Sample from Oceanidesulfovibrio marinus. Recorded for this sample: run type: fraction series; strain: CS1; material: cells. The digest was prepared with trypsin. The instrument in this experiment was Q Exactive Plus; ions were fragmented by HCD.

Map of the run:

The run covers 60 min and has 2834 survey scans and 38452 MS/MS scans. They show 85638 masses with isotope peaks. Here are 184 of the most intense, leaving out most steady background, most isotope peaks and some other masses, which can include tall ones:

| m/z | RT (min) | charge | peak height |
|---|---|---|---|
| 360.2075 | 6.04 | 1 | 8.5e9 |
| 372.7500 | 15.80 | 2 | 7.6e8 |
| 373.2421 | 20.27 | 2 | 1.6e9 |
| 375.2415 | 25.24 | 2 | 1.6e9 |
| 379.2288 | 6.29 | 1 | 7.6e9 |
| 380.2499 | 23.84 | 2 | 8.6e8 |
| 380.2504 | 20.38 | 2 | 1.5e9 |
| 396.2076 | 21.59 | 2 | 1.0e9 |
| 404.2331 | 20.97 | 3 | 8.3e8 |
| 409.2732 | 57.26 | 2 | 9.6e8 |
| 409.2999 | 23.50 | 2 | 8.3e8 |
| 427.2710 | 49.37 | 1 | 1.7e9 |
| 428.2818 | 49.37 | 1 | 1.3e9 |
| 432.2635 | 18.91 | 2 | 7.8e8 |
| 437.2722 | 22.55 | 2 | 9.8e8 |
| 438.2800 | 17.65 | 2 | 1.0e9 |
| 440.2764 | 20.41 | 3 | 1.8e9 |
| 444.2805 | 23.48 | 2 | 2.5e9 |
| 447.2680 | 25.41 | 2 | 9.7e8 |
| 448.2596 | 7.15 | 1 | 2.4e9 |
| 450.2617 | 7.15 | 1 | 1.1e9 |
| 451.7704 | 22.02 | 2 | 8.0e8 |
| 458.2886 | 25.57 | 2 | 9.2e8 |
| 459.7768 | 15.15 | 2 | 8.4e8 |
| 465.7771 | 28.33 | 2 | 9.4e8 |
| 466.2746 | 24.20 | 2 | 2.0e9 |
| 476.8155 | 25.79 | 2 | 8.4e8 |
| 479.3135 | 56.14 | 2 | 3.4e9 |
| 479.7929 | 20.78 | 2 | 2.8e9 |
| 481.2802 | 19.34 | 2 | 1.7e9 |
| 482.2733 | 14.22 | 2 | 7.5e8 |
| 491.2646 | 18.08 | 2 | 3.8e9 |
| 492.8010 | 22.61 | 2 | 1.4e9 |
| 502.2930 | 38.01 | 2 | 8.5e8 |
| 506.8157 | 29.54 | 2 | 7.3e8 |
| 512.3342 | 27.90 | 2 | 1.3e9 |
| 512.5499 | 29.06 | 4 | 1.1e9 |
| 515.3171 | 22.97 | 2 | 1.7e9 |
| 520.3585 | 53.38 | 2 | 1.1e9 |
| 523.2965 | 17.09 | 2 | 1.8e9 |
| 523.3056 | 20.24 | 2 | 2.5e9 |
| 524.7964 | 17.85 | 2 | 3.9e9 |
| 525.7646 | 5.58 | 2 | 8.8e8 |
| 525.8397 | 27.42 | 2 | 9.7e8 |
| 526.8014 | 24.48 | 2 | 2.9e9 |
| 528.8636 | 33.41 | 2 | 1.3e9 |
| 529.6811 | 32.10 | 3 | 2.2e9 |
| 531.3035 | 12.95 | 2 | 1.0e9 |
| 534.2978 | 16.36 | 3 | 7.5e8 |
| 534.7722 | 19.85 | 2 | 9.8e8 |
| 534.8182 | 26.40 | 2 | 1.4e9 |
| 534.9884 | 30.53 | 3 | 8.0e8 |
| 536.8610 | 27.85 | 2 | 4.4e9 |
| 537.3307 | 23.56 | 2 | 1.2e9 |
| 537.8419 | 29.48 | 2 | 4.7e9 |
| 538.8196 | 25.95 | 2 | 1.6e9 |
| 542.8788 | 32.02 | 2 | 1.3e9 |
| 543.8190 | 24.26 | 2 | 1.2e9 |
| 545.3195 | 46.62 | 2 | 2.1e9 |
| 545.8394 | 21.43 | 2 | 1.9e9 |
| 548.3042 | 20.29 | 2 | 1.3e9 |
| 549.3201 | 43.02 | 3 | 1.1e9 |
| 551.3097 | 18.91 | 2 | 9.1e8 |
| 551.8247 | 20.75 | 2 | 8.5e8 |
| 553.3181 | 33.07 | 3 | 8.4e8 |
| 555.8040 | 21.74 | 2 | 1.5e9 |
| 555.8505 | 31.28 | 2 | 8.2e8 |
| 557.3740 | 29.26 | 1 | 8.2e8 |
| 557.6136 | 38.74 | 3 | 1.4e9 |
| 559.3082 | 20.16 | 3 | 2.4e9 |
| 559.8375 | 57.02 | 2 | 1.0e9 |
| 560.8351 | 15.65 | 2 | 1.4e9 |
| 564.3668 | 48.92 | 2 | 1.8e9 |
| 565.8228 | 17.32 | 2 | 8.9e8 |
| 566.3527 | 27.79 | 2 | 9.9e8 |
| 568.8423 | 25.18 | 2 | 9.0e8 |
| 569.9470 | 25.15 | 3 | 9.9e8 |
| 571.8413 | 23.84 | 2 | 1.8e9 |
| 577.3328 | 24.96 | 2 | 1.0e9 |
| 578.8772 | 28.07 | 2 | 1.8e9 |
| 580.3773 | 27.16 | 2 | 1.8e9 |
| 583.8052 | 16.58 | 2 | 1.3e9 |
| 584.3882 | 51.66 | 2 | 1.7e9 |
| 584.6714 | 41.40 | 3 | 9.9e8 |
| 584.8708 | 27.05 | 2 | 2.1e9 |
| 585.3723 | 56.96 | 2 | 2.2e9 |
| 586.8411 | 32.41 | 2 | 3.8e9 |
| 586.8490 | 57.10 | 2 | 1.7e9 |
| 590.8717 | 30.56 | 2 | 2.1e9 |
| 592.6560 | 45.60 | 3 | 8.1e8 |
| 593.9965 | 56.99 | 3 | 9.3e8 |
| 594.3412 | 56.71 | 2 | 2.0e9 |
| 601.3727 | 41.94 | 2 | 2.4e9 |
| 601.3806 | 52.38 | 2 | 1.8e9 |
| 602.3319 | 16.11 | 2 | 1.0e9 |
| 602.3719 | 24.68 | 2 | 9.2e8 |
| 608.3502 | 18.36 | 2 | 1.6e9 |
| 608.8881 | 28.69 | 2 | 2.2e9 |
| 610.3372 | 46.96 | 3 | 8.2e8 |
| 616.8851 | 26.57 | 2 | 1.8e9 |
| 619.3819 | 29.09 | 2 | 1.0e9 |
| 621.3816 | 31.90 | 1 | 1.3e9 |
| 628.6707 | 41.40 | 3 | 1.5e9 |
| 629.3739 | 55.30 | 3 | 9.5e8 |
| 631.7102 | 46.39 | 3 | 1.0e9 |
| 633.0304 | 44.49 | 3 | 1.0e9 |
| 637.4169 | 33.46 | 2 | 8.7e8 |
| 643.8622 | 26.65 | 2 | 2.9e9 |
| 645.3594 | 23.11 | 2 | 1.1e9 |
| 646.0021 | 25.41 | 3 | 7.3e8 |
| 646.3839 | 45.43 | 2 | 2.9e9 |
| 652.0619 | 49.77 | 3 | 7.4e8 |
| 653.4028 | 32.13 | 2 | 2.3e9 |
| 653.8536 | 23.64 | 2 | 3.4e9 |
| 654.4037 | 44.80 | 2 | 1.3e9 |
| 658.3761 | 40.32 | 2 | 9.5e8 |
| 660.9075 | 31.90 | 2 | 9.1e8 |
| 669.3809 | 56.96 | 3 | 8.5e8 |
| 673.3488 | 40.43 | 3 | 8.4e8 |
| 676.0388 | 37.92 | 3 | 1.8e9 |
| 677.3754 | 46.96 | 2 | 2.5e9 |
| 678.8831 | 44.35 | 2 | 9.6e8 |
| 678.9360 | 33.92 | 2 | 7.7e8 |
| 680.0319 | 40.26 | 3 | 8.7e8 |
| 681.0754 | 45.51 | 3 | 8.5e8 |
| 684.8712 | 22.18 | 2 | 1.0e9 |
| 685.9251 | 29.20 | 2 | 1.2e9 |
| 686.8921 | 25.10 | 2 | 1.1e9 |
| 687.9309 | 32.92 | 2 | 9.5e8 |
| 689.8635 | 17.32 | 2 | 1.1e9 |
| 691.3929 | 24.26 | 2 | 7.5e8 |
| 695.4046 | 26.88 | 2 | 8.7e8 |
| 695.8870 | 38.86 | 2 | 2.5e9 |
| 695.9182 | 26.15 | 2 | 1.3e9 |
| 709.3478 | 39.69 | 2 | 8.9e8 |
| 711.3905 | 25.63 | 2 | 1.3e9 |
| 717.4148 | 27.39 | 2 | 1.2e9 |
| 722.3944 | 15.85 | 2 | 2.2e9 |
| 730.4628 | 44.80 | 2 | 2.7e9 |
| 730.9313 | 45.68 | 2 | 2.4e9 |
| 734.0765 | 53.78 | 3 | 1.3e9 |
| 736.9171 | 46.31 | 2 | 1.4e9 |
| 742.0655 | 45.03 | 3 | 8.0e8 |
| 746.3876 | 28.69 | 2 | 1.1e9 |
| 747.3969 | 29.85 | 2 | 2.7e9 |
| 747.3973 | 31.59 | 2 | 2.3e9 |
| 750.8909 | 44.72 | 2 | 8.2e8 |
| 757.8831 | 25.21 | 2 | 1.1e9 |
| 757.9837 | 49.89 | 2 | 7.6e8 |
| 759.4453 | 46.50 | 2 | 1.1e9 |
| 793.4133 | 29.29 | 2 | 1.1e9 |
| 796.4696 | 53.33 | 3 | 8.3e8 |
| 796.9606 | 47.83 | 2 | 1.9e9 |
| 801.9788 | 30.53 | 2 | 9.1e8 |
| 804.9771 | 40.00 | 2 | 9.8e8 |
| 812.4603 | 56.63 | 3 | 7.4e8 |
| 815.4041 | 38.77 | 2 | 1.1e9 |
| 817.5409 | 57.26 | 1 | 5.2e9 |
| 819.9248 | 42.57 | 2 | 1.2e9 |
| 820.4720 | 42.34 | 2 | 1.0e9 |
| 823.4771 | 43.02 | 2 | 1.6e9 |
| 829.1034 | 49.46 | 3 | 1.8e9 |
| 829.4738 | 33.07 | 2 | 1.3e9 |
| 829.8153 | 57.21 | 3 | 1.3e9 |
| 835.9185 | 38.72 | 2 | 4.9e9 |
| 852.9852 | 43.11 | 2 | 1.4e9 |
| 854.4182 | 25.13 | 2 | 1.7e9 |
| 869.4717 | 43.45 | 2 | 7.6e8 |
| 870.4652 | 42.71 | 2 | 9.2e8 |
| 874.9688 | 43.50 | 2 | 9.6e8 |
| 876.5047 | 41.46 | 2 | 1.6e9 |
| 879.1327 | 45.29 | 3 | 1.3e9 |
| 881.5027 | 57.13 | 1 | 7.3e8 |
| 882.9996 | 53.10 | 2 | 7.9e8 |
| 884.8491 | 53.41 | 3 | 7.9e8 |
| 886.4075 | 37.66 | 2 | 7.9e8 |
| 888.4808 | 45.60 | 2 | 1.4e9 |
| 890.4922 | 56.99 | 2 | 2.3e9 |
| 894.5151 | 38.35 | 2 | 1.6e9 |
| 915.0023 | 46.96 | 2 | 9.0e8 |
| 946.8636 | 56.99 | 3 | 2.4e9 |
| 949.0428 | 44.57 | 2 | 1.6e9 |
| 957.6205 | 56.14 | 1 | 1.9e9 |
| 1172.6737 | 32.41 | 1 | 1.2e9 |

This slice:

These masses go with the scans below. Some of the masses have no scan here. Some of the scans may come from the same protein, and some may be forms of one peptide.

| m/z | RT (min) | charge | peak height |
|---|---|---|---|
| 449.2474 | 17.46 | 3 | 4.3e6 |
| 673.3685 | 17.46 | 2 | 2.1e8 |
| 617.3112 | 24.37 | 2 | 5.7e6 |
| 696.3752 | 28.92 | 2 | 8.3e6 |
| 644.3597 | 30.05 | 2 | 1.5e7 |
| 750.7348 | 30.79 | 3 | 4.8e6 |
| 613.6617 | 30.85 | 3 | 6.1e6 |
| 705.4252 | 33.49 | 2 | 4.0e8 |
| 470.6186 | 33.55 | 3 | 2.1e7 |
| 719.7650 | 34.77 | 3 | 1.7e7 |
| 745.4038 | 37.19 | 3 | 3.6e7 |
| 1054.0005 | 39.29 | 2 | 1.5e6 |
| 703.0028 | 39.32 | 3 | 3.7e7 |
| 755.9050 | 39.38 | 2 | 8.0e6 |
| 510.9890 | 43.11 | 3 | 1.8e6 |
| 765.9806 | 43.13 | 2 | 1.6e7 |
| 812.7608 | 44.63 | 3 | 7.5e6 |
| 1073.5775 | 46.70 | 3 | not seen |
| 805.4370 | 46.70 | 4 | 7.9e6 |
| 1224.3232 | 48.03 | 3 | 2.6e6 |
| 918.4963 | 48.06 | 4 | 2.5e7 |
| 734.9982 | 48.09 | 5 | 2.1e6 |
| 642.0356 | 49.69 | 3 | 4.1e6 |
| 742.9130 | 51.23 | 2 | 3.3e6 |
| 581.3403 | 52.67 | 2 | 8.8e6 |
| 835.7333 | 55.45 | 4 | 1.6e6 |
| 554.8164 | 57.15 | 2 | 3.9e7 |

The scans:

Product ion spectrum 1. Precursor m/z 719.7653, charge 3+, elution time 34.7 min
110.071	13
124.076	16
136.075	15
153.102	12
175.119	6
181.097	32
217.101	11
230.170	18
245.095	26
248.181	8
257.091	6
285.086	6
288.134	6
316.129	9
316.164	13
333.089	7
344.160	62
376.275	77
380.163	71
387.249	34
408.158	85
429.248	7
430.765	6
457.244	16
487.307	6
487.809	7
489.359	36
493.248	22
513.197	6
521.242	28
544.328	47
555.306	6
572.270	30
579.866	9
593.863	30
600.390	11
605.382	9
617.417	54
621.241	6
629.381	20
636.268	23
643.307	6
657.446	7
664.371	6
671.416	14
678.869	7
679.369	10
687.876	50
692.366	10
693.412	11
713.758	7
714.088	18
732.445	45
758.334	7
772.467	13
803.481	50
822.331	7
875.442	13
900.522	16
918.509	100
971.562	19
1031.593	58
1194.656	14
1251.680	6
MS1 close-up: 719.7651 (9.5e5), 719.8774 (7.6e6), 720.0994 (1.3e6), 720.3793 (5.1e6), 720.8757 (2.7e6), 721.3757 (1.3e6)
Identified fragments: y1 175.119, y7 671.416, y8 772.467, y9 900.522, y10 971.562, b3++ 387.249, b4++ 430.765, b5++ 487.307, b6++ 544.328, b7++ 593.863, b8++ 629.381, b9++ 693.412, precursor-H2O+++ 713.758, precursor-NH3+++ 714.088, whole tag 230.170, b5++ isotope 487.809
Top hit: (tmt)-K(tmt)ADSLNVAQTGALVVGR
Confidence in the match: 0.99

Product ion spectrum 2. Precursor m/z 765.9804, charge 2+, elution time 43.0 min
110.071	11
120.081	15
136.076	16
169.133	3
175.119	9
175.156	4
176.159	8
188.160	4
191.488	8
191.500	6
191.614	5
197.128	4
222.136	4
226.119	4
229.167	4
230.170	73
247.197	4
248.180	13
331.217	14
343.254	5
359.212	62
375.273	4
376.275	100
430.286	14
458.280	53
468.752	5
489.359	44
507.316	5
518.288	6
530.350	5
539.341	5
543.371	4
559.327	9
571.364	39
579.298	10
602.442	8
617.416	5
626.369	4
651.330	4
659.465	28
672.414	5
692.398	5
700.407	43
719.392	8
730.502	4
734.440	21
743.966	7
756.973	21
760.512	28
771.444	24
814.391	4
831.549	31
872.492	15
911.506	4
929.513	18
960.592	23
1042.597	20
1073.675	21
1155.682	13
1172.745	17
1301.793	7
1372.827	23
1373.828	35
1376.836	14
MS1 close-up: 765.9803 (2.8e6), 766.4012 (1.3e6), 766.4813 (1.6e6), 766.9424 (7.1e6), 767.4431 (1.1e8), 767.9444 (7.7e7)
Identified fragments: y1 376.275, y2 489.359, y3 602.442, y4 659.465, y5 760.512, y6 831.549, y7 960.592, y8 1073.675, y9 1172.745, b1 359.212, b2 458.280, b3 571.364, b4 700.407, b5 771.444, b6 872.492, b7 929.513, b8 1042.597, b9 1155.682, b7-H2O 911.506, a1 331.217, a2 430.286, a3 543.371, a4 672.414, precursor-H2O++ 756.973, whole tag 230.170
Top hit: (tmt)-EVLEATGIIK(tmt)
Confidence in the match: 0.99

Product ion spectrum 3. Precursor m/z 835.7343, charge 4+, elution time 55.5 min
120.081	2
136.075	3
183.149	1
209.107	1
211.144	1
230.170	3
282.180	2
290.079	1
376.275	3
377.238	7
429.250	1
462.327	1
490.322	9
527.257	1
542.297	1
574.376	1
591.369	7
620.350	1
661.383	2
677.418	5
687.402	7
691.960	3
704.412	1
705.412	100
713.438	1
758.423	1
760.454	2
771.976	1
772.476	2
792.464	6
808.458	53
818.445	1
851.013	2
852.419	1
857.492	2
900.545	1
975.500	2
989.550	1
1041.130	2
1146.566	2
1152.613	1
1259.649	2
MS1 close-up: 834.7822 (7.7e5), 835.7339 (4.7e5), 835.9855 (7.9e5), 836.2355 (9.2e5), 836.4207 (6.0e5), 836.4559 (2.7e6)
Identified fragments: y1 376.275, y3 574.376, y9++ 691.960, y10++ 771.976, y12++ 851.013, y13++ 900.545, y16++ 1041.130, b5 758.423, b6 857.492, b8 1146.566, b9 1259.649, whole tag 230.170, y10++ isotope 772.476
Top hit: (tmt)-SVLDNVC(cam)EIPLAVSAC(cam)PLGAIK(tmt)PTK(tmt)
Confidence in the match: 0.90

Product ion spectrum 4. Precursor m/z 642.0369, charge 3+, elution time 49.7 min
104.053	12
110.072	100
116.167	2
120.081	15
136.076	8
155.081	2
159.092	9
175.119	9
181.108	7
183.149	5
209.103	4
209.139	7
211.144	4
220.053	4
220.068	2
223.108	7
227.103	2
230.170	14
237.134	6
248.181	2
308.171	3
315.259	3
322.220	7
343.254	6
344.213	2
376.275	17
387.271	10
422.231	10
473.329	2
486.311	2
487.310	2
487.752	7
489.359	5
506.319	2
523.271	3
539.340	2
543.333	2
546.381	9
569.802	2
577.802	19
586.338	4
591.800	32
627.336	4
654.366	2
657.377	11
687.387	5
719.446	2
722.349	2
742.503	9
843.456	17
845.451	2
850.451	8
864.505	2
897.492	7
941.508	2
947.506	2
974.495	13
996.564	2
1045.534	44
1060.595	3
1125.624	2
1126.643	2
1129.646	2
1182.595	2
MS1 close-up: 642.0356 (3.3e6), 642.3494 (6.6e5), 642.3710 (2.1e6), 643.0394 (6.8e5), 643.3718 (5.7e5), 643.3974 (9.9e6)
Identified fragments: y1 376.275, y2 489.359, y3 546.381, y4++ 322.220, y5 742.503, b1 344.213, b3 586.338, b4 657.377, b5 843.456, b6 974.495, b7 1045.534, b8 1182.595, b8++ 591.800, int PG 155.081, int AH-CO 181.108, int AH 209.103, int HV-CO 209.139, int HV 237.134, int AHV 308.171, imm. M 104.053, imm. H 110.072, imm. W 159.092, whole tag 230.170
Top hit: (tmt)-NLEAWMAHVPGLK(tmt)
Confidence in the match: 0.99

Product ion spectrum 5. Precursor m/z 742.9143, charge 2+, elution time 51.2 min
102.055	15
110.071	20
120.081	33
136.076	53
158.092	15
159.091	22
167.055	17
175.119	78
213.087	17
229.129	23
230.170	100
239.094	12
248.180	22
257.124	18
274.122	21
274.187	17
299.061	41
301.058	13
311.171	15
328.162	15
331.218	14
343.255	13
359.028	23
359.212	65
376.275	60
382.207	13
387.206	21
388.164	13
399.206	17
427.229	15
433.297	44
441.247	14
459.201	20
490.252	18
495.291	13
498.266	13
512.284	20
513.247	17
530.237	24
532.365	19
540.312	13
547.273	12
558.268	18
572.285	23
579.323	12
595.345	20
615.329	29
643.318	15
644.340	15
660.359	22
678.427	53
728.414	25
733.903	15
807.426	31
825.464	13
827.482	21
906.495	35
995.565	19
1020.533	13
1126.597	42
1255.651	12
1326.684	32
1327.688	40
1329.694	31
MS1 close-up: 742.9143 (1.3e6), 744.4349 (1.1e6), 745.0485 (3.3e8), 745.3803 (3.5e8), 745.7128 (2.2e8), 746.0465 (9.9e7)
Identified fragments: y1 175.119, y5 579.323, y7 825.464, y9 995.565, b1 359.212, b2 490.252, b3 547.273, b4 660.359, b5 807.426, b6 906.495, y1-NH3 158.092, y2-NH3 229.129, a1 331.218, precursor-H2O++ 733.903, imm. E 102.055, imm. F 120.081, imm. Y 136.076, whole tag 230.170
Top hit: (tmt)-EMGLFVYGLAR
Confidence in the match: 0.99

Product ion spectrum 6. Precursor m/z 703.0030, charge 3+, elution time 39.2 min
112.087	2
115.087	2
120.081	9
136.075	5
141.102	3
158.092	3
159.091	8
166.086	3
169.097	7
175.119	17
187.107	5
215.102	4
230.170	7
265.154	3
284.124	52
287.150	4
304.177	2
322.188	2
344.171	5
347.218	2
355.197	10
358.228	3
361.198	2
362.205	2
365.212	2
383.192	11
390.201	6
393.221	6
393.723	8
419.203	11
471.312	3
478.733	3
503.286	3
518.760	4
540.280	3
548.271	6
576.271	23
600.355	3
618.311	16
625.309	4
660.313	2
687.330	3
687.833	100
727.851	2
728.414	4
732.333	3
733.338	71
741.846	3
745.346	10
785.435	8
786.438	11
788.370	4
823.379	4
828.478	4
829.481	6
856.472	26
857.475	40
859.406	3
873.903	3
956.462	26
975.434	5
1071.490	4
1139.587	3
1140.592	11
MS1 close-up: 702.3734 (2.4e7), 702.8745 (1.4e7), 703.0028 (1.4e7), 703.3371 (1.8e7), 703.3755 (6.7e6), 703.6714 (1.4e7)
Identified fragments: y1 175.119, y2 361.198, y4 625.309, y5 788.370, y6 859.406, y7 956.462, y7++ 478.733, y8 1071.490, y10++ 687.833, y11++ 745.346, b1 390.201, b2 503.286, b3 618.311, b4 733.338, b6++ 518.760, b7++ 576.271, b9++ 660.313, b10++ 741.846, b11++ 823.379, b12++ 873.903, y1-NH3 158.092, y2-NH3 344.171, a1 362.205, int PA-CO 141.102, int PA 169.097, int DPA 284.124, int FR 304.177, int DFR 419.203, imm. R-NH3 112.087, imm. F 120.081, imm. Y 136.075, imm. W 159.091, whole tag 230.170
Top hit: (tmt)-C(cam)IDDFRDPAYYTWR
Confidence in the match: 0.99

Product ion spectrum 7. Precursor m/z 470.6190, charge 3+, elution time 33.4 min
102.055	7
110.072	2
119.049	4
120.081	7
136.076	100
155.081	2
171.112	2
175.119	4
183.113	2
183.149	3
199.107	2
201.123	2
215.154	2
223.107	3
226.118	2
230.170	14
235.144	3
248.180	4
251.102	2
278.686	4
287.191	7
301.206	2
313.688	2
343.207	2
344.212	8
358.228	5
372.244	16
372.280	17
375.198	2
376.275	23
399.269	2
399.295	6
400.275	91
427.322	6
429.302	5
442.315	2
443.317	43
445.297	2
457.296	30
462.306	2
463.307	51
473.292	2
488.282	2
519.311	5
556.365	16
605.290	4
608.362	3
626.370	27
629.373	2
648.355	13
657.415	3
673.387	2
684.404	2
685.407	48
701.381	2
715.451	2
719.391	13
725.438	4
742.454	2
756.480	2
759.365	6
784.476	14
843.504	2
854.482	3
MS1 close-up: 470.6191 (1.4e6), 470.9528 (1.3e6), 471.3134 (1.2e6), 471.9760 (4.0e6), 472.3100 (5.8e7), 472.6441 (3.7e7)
Identified fragments: y1 376.275, y2 463.307, y3 626.370, y3++ 313.688, y4 725.438, y5 854.482, b1 344.212, b2 457.296, b3 556.365, b4 685.407, b5 784.476, y2-H2O 445.297, y3-H2O 608.362, a2 429.302, a4 657.415, a5 756.480, int YS-CO 223.107, int YS 251.102, imm. E 102.055, imm. Y 136.076, whole tag 230.170
Top hit: (tmt)-NIVEVYSK(tmt)
Confidence in the match: 0.99

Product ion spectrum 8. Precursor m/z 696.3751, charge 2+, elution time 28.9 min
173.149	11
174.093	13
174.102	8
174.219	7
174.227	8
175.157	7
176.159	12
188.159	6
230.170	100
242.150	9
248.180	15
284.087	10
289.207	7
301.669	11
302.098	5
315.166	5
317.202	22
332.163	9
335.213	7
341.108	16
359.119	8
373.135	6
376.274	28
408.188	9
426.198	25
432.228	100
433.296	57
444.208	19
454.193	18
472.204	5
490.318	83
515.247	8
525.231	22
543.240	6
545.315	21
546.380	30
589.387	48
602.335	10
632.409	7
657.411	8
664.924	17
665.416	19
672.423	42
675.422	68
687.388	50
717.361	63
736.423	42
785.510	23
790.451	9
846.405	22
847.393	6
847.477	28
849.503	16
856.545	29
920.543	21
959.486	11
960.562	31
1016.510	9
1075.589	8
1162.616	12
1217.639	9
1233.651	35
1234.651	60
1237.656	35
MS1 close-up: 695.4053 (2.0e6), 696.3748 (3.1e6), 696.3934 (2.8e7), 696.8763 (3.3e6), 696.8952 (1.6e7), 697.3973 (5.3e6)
Identified fragments: y1 376.274, y2 433.296, y3 490.318, y4 589.387, y5 736.423, y6 849.503, y7 920.543, b3 302.098, b4 359.119, b5 472.204, b6 543.240, y5-CH4SO 672.423, y6-CH4SO 785.510, y7-CH4SO 856.545, b3-H2O 284.087, b4-H2O 341.108, b5-H2O 454.193, b6-H2O 525.231, a5 444.208, a6 515.247, int GIA 242.150, int AIM(ox) 332.163, whole tag 230.170
Top hit: EGDGIAIM(ox)VGGK(tmt)
Confidence in the match: 0.99

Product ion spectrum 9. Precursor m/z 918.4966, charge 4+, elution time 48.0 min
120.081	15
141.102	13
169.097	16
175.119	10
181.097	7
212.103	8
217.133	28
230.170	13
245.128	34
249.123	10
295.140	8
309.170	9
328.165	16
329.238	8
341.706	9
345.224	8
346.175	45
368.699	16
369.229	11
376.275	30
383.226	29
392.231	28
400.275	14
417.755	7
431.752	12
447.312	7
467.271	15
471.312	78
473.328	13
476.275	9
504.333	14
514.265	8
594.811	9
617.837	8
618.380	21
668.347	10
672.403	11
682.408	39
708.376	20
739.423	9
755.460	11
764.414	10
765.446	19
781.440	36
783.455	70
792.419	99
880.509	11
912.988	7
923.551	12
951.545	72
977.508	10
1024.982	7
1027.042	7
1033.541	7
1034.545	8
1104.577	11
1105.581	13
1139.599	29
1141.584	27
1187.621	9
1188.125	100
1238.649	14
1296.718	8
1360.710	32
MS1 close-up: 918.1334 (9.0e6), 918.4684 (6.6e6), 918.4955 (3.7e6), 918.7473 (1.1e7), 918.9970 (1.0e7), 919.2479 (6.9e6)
Identified fragments: y1 175.119, y3 345.224, y6 672.403, y11 1141.584, y14++ 912.988, y15++ 977.508, y16++ 1027.042, y18++ 1139.599, y19++ 1188.125, y19+++ 792.419, y20++ 1238.649, y22++ 1360.710, b1 329.238, b2 400.275, b3 471.312, b5 682.408, b6 783.455, b7 880.509, b8 951.545, b11 1296.718, b6-H2O 765.446, a6 755.460, a8 923.551, int AP-CO 141.102, int AP 169.097, int PN 212.103, int PF-CO 217.133, int PF 245.128, int FT 249.123, int PFT-H2O 328.165, int PFT 346.175, int PAPFT 514.265, int YK(tmt)P 618.380, int YYK(tmt)P 781.440, imm. F 120.081, whole tag 230.170
Top hit: (tmt)-VAAPNTPAPFTPPQVEYYK(tmt)PGAEDVVEAVR
Confidence in the match: 0.99

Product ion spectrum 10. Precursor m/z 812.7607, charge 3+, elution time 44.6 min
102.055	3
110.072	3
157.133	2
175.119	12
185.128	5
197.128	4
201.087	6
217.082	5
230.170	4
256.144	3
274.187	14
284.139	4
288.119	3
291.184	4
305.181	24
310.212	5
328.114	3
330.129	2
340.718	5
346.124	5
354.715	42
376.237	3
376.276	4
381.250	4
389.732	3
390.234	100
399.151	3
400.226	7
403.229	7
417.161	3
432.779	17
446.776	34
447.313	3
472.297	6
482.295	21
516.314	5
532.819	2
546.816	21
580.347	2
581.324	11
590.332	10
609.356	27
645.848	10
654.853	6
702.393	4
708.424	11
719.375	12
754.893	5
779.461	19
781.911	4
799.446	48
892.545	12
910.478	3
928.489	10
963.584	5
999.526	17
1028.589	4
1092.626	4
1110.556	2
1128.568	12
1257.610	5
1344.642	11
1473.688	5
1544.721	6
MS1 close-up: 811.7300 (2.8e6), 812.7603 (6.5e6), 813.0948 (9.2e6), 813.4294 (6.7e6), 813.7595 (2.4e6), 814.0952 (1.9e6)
Identified fragments: y1 175.119, y2 274.187, y3 403.229, y4 516.314, y5 702.393, y6 799.446, y6++ 400.226, y7 928.489, y8 999.526, y9 1128.568, y10 1257.610, y11 1344.642, y12 1473.688, y13 1544.721, b2 472.297, b3 609.356, b3++ 305.181, b4 708.424, b4++ 354.715, b5 779.461, b5++ 390.234, b6 892.545, b6++ 446.776, b7 963.584, b7++ 482.295, b8 1092.626, b8++ 546.816, b9++ 590.332, b10++ 654.853, b11++ 719.375, b12++ 754.893, y7-H2O 910.478, y9-H2O 1110.556, b9-H2O++ 581.324, b10-H2O++ 645.848, int AI-CO 157.133, int AI 185.128, int AE 201.087, int ES 217.082, int PW-CO 256.144, int PW 284.139, int AES 288.119, int ESE-H2O 328.114, int EEA 330.129, int ESE 346.124, int AESE 417.161, imm. E 102.055, imm. H 110.072, whole tag 230.170
Top hit: (tmt)-LEHVAIAESEEAEPWLEVR
Confidence in the match: 0.99

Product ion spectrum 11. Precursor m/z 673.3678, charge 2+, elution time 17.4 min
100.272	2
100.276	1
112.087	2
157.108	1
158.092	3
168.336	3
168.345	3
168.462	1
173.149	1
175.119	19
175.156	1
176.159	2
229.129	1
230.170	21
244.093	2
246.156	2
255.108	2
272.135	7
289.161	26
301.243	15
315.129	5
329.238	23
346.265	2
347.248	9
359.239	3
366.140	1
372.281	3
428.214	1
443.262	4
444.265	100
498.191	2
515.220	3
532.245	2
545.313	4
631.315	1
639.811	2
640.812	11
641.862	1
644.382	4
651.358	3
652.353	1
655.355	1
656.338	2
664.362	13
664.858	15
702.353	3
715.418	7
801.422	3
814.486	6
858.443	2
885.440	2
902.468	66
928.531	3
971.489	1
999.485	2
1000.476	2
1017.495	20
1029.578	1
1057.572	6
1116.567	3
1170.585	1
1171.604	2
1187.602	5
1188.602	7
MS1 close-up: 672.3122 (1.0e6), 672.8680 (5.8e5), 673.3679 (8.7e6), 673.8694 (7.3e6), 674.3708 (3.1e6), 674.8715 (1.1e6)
Identified fragments: y1 175.119, y2 289.161, y4 532.245, y5 631.315, y6 702.353, y7 801.422, y8 902.468, y9 1017.495, b1 329.238, b2 444.265, b3 545.313, b4 644.382, b5 715.418, b6 814.486, b7 928.531, b8 1057.572, y1-H2O 157.108, y1-NH3 158.092, y2-NH3 272.135, y4-NH3 515.220, y8-NH3 885.440, y9-H2O 999.485, y9-NH3 1000.476, a1 301.243, a8 1029.578, precursor-H2O++ 664.362, precursor-NH3++ 664.858, int NE 244.093, imm. R-NH3 112.087, whole tag 230.170
Top hit: (tmt)-VN(deam)TVAVNENR
Confidence in the match: 0.99

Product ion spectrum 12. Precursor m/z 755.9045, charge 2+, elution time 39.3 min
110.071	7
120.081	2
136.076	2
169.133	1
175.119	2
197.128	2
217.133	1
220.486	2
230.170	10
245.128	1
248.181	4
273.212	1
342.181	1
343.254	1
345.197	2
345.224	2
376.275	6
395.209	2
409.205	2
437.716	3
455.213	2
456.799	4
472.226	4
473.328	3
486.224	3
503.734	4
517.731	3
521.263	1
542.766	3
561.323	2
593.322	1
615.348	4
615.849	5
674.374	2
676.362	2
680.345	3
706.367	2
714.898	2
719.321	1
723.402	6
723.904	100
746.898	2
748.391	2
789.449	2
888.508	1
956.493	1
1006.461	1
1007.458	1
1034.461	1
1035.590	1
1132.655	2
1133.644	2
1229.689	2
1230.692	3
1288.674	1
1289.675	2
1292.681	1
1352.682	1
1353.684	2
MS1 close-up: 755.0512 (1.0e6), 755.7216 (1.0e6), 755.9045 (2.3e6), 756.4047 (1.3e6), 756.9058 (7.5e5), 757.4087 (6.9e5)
Identified fragments: nothing assigned
Top hit: unassigned
Part of the spectrum fits: (tmt)-YEGTHGC(cam)PPFVLTTEGLR [z=3] - y1 175.119, y3 345.224, y6 676.362, b4 680.345, y7 789.449, b7 1034.461, y9 1035.590, y11 1229.689

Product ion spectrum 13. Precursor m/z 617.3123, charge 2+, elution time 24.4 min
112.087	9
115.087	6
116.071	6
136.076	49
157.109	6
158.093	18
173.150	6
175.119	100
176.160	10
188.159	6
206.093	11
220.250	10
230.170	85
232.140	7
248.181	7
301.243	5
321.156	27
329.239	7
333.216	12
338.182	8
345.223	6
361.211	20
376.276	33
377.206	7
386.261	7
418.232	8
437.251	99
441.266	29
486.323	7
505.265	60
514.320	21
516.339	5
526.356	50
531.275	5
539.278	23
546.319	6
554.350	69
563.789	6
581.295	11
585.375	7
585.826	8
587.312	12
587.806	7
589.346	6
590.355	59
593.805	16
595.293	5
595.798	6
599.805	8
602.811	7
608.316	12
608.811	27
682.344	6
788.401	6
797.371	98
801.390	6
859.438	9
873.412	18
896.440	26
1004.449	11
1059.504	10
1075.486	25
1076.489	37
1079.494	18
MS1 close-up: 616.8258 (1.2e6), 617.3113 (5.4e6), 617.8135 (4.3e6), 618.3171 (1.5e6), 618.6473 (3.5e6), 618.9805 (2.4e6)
Identified fragments: y1 175.119, y2 338.182, y3 437.251, y7 873.412, b1 361.211, b2 418.232, b3 581.295, b4 682.344, b5 797.371, b6 896.440, b7 1059.504, y1-H2O 157.109, y1-NH3 158.093, y2-NH3 321.156, a1 333.216, imm. R-NH3 112.087, imm. Y 136.076, whole tag 230.170
Top hit: (tmt)-MGYTDVYR
Confidence in the match: 0.99

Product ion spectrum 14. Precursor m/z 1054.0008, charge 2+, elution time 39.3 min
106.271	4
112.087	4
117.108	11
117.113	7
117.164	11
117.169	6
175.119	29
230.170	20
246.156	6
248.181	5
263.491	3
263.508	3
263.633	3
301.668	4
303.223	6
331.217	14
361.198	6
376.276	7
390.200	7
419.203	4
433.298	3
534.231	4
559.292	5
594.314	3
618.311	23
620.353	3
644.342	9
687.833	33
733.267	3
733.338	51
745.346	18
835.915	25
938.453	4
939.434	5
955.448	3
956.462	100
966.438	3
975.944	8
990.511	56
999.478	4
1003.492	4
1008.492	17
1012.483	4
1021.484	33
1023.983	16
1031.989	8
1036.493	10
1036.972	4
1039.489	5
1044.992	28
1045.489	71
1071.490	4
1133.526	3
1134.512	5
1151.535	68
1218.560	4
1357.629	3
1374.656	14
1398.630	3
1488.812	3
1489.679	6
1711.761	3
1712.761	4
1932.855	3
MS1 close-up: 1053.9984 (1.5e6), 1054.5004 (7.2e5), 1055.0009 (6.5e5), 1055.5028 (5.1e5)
Same neutral mass as scan 6, at another charge and at about the same time. Shared peaks include scan 6's b3, b4, y1, y2, y7, y8, y10++ and y11++.
Identified fragments: y1 175.119, y2 361.198, y7 956.462, y8 1071.490, y10 1374.656, y10++ 687.833, y11 1489.679, y11++ 745.346, b1 390.200, b3 618.311, b4 733.338, b7 1151.535, y7-H2O 938.453, y7-NH3 939.434, y10-NH3 1357.629, b7-H2O 1133.526, b7-NH3 1134.512, precursor-H2O++ 1044.992, precursor-NH3++ 1045.489, int DFR 419.203, int DDFR 534.231, imm. R-NH3 112.087, whole tag 230.170
Top hit: (tmt)-C(cam)IDDFRDPAYYTWR
Confidence in the match: 0.99

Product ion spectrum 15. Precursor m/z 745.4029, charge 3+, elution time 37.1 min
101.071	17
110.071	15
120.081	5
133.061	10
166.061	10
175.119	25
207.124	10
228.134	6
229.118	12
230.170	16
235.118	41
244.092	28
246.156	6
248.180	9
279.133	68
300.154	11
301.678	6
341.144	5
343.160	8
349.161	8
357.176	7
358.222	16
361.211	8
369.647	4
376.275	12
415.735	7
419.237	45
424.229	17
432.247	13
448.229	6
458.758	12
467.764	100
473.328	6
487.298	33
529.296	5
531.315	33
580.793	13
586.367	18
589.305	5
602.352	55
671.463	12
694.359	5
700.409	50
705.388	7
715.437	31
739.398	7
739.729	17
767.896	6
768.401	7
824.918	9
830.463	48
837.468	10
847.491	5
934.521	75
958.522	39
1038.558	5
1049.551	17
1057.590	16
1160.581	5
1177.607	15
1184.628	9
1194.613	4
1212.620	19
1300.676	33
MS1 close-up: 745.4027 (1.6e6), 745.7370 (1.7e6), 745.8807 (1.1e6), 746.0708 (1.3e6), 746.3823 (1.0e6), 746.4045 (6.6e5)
Identified fragments: y1 175.119, y2 246.156, y5 487.298, y6 586.367, y7 700.409, y8 837.468, y8++ 419.237, y9 934.521, y9++ 467.764, y10 1049.551, y11 1177.607, y11++ 589.305, b1 361.211, b2 432.247, b3 531.315, b4 602.352, b5 715.437, b6 830.463, b7 958.522, b8 1057.590, b10 1300.676, b12++ 767.896, b13++ 824.918, y11-NH3 1160.581, y11-NH3++ 580.793, y13-NH3++ 694.359, precursor-H2O+++ 739.398, precursor-NH3+++ 739.729, int PH-CO 207.124, int QV 228.134, int LD 229.118, int PH 235.118, int DQ 244.092, int ALD 300.154, int QDP 341.144, int DQV 343.160, int PHN 349.161, int LDQ 357.176, int PHNV 448.229, imm. Q 101.071, imm. H 110.071, whole tag 230.170, b12++ isotope 768.401
Top hit: (tmt)-MAVALDQVQDPHNVGALAR
Confidence in the match: 0.99

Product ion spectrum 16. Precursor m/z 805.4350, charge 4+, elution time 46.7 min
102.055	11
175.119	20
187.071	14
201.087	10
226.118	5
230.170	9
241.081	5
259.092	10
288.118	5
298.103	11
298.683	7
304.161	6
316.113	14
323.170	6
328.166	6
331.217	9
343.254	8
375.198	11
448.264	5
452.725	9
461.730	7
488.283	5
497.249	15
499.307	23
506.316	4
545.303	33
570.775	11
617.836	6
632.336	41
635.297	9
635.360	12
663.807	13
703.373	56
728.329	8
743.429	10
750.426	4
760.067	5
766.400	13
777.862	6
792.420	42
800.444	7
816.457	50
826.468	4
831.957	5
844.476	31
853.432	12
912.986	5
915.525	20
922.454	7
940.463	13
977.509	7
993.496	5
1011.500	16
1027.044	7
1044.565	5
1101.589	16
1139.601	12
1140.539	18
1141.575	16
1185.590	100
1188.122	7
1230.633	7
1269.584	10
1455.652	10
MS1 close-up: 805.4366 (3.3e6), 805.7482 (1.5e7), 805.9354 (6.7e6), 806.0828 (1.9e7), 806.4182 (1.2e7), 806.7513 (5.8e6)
Compared with scan 9, the neutral mass is about 452.25 Da lighter. Recurring here: that scan's y1, y11, y14++, y15++, y16++, y18++, y19++ and y19+++. Shifted by that mass: that scan's b6 to 331.217 (b1 here), b8 to 499.307 (b3 here), b11 to 844.476 (b6 here).
Identified fragments: y1 175.119, y11 1141.575, y14++ 912.986, y15++ 977.509, y16++ 1027.044, y18++ 1139.601, y18+++ 760.067, y19++ 1188.122, y19+++ 792.420, b1 331.217, b3 499.307, b5 743.429, b6 844.476, b6-H2O 826.468, int PGA 226.118, int AED-H2O 298.103, int AED 316.113, int PPQ 323.170, imm. E 102.055, whole tag 230.170
Top hit: (tmt)-TPAPFTPPQVEYYK(tmt)PGAEDVVEAVR
Confidence in the match: 0.90

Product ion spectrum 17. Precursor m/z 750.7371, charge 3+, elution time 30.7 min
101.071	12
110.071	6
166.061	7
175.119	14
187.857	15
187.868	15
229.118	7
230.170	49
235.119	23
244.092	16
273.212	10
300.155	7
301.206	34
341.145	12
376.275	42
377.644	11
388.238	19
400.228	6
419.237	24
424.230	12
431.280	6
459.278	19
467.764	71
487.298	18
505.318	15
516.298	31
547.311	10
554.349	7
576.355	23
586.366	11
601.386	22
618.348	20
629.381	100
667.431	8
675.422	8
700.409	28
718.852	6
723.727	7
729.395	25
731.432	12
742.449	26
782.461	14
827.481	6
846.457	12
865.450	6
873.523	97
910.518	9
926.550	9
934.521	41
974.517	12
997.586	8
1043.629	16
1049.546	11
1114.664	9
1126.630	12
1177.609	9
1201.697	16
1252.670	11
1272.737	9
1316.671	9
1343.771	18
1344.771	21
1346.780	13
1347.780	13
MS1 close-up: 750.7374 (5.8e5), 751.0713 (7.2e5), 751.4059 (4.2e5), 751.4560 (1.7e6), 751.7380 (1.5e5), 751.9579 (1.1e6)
Relative to scan 15, this peptide measures about 16.00 Da heavier. Recurring here: scan 15's y5, y6, y7, y8++, y9, y9++, y10 and y11. Moved by the same mass: scan 15's b3 to 547.311, b4 to 618.348, b5 to 731.432, b6 to 846.457, b7 to 974.517.
Identified fragments: y1 175.119, y5 487.298, y6 586.366, y7 700.409, y8++ 419.237, y9 934.521, y9++ 467.764, y10 1049.546, y11 1177.609, b3 547.311, b4 618.348, b5 731.432, b6 846.457, b7 974.517, b10 1316.671, b4-CH4SO 554.349, b5-CH4SO 667.431, b6-CH4SO 782.461, b7-CH4SO 910.518, b10-CH4SO 1252.670, precursor-CH4SO+++ 729.395, int ALD 300.155, int QDP 341.145, imm. Q 101.071, imm. H 110.071, whole tag 230.170
Top hit: (tmt)-M(ox)AVALDQVQDPHNVGALAR
Confidence in the match: 0.99
Probably mixed in: (tmt)-ASAGLPTVAEK(tmt) [z=2] - y1 376.275, b2 388.238, b3 459.278, y2 505.318, b4 516.298, y3 576.355, b5 629.381, y4 675.422, b7 827.481, y6 873.523, b8 926.550, b9 997.586, y8 1043.629, y9 1114.664, b10 1126.630, y10 1201.697

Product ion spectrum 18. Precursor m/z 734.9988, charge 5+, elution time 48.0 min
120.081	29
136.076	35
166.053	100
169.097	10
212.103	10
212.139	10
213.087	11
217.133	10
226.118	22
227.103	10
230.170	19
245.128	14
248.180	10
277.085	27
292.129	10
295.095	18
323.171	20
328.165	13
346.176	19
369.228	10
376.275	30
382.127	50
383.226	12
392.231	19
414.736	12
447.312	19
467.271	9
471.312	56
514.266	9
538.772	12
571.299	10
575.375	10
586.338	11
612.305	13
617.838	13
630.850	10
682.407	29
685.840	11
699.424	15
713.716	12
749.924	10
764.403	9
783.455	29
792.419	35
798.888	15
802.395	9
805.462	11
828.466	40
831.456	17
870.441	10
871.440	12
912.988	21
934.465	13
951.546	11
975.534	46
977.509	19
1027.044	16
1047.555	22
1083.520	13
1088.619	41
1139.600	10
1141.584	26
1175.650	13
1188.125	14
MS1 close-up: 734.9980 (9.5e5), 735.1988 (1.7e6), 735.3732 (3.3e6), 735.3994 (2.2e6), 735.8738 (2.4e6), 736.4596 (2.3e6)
Same neutral mass as scan 9, at another charge and at about the same time. The peaks in common include scan 9's b8, y11, y14++, y15++, y16++, y18++, y19++ and y19+++.
Identified fragments: y11 1141.584, y11++ 571.299, y12++ 749.924, y13++ 831.456, y14++ 912.988, y15++ 977.509, y16++ 1027.044, y18++ 1139.600, y19++ 1188.125, y19+++ 792.419, b3 471.312, b5 682.407, b6 783.455, b8 951.546, int PGA 226.118, int PPQ 323.171, int PFT-H2O 328.165, int PFT 346.176, int PAPFT 514.266, imm. F 120.081, imm. Y 136.076, whole tag 230.170
Top hit: (tmt)-VAAPNTPAPFTPPQVEYYK(tmt)PGAEDVVEAVR
Confidence in the match: 0.90

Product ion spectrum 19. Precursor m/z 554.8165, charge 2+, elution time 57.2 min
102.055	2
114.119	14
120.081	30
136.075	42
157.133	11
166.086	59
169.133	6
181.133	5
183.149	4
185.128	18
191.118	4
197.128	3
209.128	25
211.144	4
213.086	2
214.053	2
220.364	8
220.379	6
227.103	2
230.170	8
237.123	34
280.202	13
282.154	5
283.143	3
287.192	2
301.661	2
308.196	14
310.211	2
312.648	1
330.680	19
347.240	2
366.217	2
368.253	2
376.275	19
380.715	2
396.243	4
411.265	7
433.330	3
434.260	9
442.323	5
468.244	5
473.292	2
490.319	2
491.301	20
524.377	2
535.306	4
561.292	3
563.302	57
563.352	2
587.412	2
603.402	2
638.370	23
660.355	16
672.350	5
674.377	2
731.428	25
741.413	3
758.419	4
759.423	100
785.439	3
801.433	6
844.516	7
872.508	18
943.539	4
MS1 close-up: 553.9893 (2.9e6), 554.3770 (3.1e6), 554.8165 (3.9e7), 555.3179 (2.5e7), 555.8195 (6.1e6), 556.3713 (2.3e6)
Identified fragments: y1 166.086, y2 237.123, b1 287.192, b2 434.260, b3 563.302, b4 660.355, b5 759.423, b6 872.508, b7 943.539, b5-H2O 741.413, a3 535.306, a5 731.428, a6 844.516, int LA-CO 157.133, int PV-CO 169.133, int LA 185.128, int PV 197.128, int EP 227.103, int PVL 310.211, imm. E 102.055, imm. F 120.081, whole tag 230.170
Top hit: (tmt)-GFEPVLAF
Confidence in the match: 0.99

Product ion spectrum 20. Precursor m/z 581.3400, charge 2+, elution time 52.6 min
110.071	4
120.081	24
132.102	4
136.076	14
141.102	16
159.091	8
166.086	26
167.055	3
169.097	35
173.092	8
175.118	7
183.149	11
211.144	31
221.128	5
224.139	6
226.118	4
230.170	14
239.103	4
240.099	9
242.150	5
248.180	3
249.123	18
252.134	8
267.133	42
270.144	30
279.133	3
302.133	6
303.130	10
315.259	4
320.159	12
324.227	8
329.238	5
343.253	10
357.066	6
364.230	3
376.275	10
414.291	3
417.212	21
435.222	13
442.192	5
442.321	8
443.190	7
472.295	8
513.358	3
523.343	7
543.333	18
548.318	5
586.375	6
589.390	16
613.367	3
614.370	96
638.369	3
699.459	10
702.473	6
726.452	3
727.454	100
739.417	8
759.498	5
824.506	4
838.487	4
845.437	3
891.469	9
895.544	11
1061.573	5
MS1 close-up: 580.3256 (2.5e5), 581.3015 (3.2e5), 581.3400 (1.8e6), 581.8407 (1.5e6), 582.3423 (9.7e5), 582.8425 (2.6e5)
Identified fragments: y1 166.086, y2 267.133, y4 435.222, b1 343.253, b2 472.295, b3 543.333, b4 614.370, b5 727.454, b6 824.506, b7 895.544, y2-H2O 249.123, y3-H2O 320.159, y4-H2O 417.212, a1 315.259, a4 586.375, a5 699.459, int PA-CO 141.102, int PA 169.097, int AT 173.092, int LP-CO 183.149, int LP 211.144, int PAT-H2O 252.134, int PAT 270.144, imm. F 120.081, whole tag 230.170
Top hit: (tmt)-LEAALPATF
Confidence in the match: 0.99

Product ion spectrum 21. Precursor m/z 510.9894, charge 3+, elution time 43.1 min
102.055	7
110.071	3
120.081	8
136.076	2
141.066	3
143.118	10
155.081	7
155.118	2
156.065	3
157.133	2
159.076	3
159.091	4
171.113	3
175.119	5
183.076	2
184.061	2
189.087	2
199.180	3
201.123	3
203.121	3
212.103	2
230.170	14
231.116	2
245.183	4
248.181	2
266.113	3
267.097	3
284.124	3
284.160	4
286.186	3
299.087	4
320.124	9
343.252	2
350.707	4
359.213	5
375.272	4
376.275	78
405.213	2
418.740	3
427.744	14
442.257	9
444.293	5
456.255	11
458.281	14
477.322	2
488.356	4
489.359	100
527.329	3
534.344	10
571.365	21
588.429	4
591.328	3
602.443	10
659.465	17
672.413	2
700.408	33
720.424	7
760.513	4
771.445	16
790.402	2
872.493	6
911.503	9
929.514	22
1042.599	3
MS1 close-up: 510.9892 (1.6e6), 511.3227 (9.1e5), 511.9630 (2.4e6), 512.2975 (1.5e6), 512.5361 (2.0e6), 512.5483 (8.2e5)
Same neutral mass as scan 2, in a different charge state and at about the same time. Recurring here: scan 2's b6, b7, b8, y1, y2, y3, y4 and y5.
Identified fragments: y1 376.275, y2 489.359, y2++ 245.183, y3 602.443, y4 659.465, y5 760.513, b1 359.213, b2 458.281, b3 571.365, b4 700.408, b5 771.445, b6 872.493, b7 929.514, b8 1042.599, b7-H2O 911.503, a4 672.413, int TG-H2O 141.066, int GI-CO 143.118, int TG 159.076, int GI 171.113, imm. E 102.055, whole tag 230.170
Top hit: (tmt)-EVLEATGIIK(tmt)
Confidence in the match: 0.99

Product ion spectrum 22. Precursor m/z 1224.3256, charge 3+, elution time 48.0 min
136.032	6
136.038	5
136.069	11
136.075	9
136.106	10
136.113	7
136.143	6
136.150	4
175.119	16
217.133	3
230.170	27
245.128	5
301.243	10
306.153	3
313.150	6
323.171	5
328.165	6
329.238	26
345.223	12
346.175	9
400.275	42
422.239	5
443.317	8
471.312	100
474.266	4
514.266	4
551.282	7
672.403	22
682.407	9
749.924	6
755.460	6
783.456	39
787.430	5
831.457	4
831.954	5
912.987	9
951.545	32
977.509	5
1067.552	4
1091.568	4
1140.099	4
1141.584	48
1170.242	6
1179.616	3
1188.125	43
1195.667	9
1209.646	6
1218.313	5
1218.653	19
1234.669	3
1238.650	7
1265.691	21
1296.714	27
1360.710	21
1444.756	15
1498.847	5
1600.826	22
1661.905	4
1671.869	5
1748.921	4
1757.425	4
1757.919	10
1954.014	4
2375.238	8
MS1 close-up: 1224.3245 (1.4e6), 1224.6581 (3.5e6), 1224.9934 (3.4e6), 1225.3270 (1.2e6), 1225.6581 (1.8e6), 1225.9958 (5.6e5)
The same neutral mass as scan 9, at another charge and at about the same time. Shared peaks include scan 9's y3, y6, y11, y14++, y15++, y19++, y20++ and y22++.
Identified fragments: y1 175.119, y3 345.223, y4 474.266, y6 672.403, y7 787.430, y11 1141.584, y12 1498.847, y12++ 749.924, y13 1661.905, y13++ 831.457, y14++ 912.987, y15 1954.014, y15++ 977.509, y19 2375.238, y19++ 1188.125, y20++ 1238.650, y22++ 1360.710, y24++ 1444.756, y27++ 1600.826, y27+++ 1067.552, y29++ 1671.869, b1 329.238, b2 400.275, b3 471.312, b5 682.407, b6 783.456, b8 951.545, b10 1195.667, b11 1296.714, b19++ 1265.691, b29++ 1748.921, y19-NH3++ 1179.616, a1 301.243, a3 443.317, a6 755.460, precursor-H2O+++ 1218.313, precursor-NH3+++ 1218.653, int PF-CO 217.133, int PF 245.128, int PNT 313.150, int PPQ 323.171, int PFT-H2O 328.165, int PFT 346.175, int PPQV 422.239, int PAPFT 514.266, int PPQVE 551.282, imm. Y 136.075, whole tag 230.170, y13++ isotope 831.954
Top hit: (tmt)-VAAPNTPAPFTPPQVEYYK(tmt)PGAEDVVEAVR
Confidence in the match: 0.99

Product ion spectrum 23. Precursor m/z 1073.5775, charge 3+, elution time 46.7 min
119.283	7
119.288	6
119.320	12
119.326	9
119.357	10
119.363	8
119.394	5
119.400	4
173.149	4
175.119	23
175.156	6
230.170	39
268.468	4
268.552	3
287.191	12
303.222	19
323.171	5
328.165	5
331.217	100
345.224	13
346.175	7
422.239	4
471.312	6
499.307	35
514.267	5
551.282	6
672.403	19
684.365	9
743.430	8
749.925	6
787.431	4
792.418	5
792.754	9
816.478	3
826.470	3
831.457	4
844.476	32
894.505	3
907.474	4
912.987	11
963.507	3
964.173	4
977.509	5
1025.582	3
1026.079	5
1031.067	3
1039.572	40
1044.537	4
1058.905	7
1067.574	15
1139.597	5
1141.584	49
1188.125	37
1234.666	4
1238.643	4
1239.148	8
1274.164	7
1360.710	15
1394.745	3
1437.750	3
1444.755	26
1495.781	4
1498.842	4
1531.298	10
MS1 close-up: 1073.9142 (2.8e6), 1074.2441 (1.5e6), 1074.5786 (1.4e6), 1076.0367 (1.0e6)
The same neutral mass as scan 16, at another charge and at about the same time. Shared peaks include scan 16's b5, b6, y1, y11, y14++, y15++, y18++ and y19++.
Identified fragments: y1 175.119, y3 345.224, y6 672.403, y7 787.431, y10 1044.537, y11 1141.584, y12 1498.842, y12++ 749.925, y13++ 831.457, y14++ 912.987, y15++ 977.509, y18++ 1139.597, y19++ 1188.125, y20++ 1238.643, y22++ 1360.710, y22+++ 907.474, y24++ 1444.755, y24+++ 963.507, b1 331.217, b3 499.307, b5 743.430, b6 844.476, b11 1394.745, b14++ 1039.572, b19++ 1274.164, b22++ 1437.750, b6-H2O 826.470, b14-NH3++ 1031.067, a1 303.222, a3 471.312, a6 816.478, precursor-H2O+++ 1067.574, int PPQ 323.171, int PFT-H2O 328.165, int PFT 346.175, int PPQV 422.239, int PAPFT 514.267, int PPQVE 551.282, whole tag 230.170, y20++ isotope 1239.148
Top hit: (tmt)-TPAPFTPPQVEYYK(tmt)PGAEDVVEAVR
Confidence in the match: 0.99

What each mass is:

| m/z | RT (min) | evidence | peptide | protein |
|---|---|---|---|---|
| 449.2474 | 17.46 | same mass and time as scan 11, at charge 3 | (tmt)-VN(deam)TVAVNENR | dsrB |
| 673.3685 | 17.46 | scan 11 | (tmt)-VN(deam)TVAVNENR | dsrB |
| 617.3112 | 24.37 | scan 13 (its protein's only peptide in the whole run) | (tmt)-MGYTDVYR | Rhodanese-like domain-containing protein (A0A6P1ZDV7) (rests on one peptide) |
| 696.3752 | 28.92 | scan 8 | EGDGIAIM(ox)VGGK(tmt) | dsrB |
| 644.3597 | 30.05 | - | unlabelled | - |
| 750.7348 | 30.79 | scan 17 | (tmt)-M(ox)AVALDQVQDPHNVGALAR | RNA methyltransferase (A0ABX6NIY7) |
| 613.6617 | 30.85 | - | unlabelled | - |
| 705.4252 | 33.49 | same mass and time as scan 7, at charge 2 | (tmt)-NIVEVYSK(tmt) | dsrB |
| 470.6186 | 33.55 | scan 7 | (tmt)-NIVEVYSK(tmt) | dsrB |
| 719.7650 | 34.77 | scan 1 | (tmt)-K(tmt)ADSLNVAQTGALVVGR | RNA methyltransferase (A0ABX6NIY7) |
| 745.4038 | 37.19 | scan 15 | (tmt)-MAVALDQVQDPHNVGALAR | RNA methyltransferase (A0ABX6NIY7) |
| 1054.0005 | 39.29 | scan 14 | (tmt)-C(cam)IDDFRDPAYYTWR | dsrB |
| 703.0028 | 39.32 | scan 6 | (tmt)-C(cam)IDDFRDPAYYTWR | dsrB |
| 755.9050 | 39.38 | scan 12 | unlabelled | - |
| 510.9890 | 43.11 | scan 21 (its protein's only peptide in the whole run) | (tmt)-EVLEATGIIK(tmt) | Efflux transporter periplasmic adaptor subunit (A0A6P1ZLI0) (rests on one peptide) |
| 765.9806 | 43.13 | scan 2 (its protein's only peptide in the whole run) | (tmt)-EVLEATGIIK(tmt) | Efflux transporter periplasmic adaptor subunit (A0A6P1ZLI0) (rests on one peptide) |
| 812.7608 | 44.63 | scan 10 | (tmt)-LEHVAIAESEEAEPWLEVR | Translocation and assembly module TamB C-terminal domain-containing protein (A0ABX6NHN5) |
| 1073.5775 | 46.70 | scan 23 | (tmt)-TPAPFTPPQVEYYK(tmt)PGAEDVVEAVR | Alpha-ketoacid dehydrogenase subunit beta (A0ABX6NJT4) |
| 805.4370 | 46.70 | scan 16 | (tmt)-TPAPFTPPQVEYYK(tmt)PGAEDVVEAVR | Alpha-ketoacid dehydrogenase subunit beta (A0ABX6NJT4) |
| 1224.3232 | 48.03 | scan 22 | (tmt)-VAAPNTPAPFTPPQVEYYK(tmt)PGAEDVVEAVR | Alpha-ketoacid dehydrogenase subunit beta (A0ABX6NJT4) |
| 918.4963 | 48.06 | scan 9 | (tmt)-VAAPNTPAPFTPPQVEYYK(tmt)PGAEDVVEAVR | Alpha-ketoacid dehydrogenase subunit beta (A0ABX6NJT4) |
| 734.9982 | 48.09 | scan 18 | (tmt)-VAAPNTPAPFTPPQVEYYK(tmt)PGAEDVVEAVR | Alpha-ketoacid dehydrogenase subunit beta (A0ABX6NJT4) |
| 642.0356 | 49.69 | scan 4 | (tmt)-NLEAWMAHVPGLK(tmt) | Alpha-ketoacid dehydrogenase subunit beta (A0ABX6NJT4) |
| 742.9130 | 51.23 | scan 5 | (tmt)-EMGLFVYGLAR | RNA methyltransferase (A0ABX6NIY7) |
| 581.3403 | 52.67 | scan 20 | (tmt)-LEAALPATF | Translocation and assembly module TamB C-terminal domain-containing protein (A0ABX6NHN5) |
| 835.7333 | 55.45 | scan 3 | (tmt)-SVLDNVC(cam)EIPLAVSAC(cam)PLGAIK(tmt)PTK(tmt) | dsrB |
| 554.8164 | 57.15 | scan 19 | (tmt)-GFEPVLAF | Translocation and assembly module TamB C-terminal domain-containing protein (A0ABX6NHN5) |

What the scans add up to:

- Scans 1, 5, 15 and 17: 3 peptides of RNA methyltransferase (E8L03_14230, A0ABX6NIY7). These scans cover residues 106-124, 176-186 and 232-248 of its 258 residues.
- Scans 3, 6, 7, 8, 11 and 14: 5 peptides of Dissimilatory-type sulfite reductase subunit beta (dsrB, A0A6P1ZKV4). These scans cover residues 216-240, 248-257, 277-288, 322-329 and 361-374 of its 386 residues.
- Scans 4, 9, 16, 18, 22 and 23: 3 peptides of Alpha-ketoacid dehydrogenase subunit beta (E8L03_18795, A0ABX6NJT4). These scans cover residues 133-145 and 292-321 of its 324 residues.
- Scans 10, 19 and 20: 3 peptides of Translocation and assembly module TamB C-terminal domain-containing protein (E8L03_14915, A0ABX6NHN5). These scans cover residues 69-87, 1067-1075 and 1102-1109 of its 1534 residues.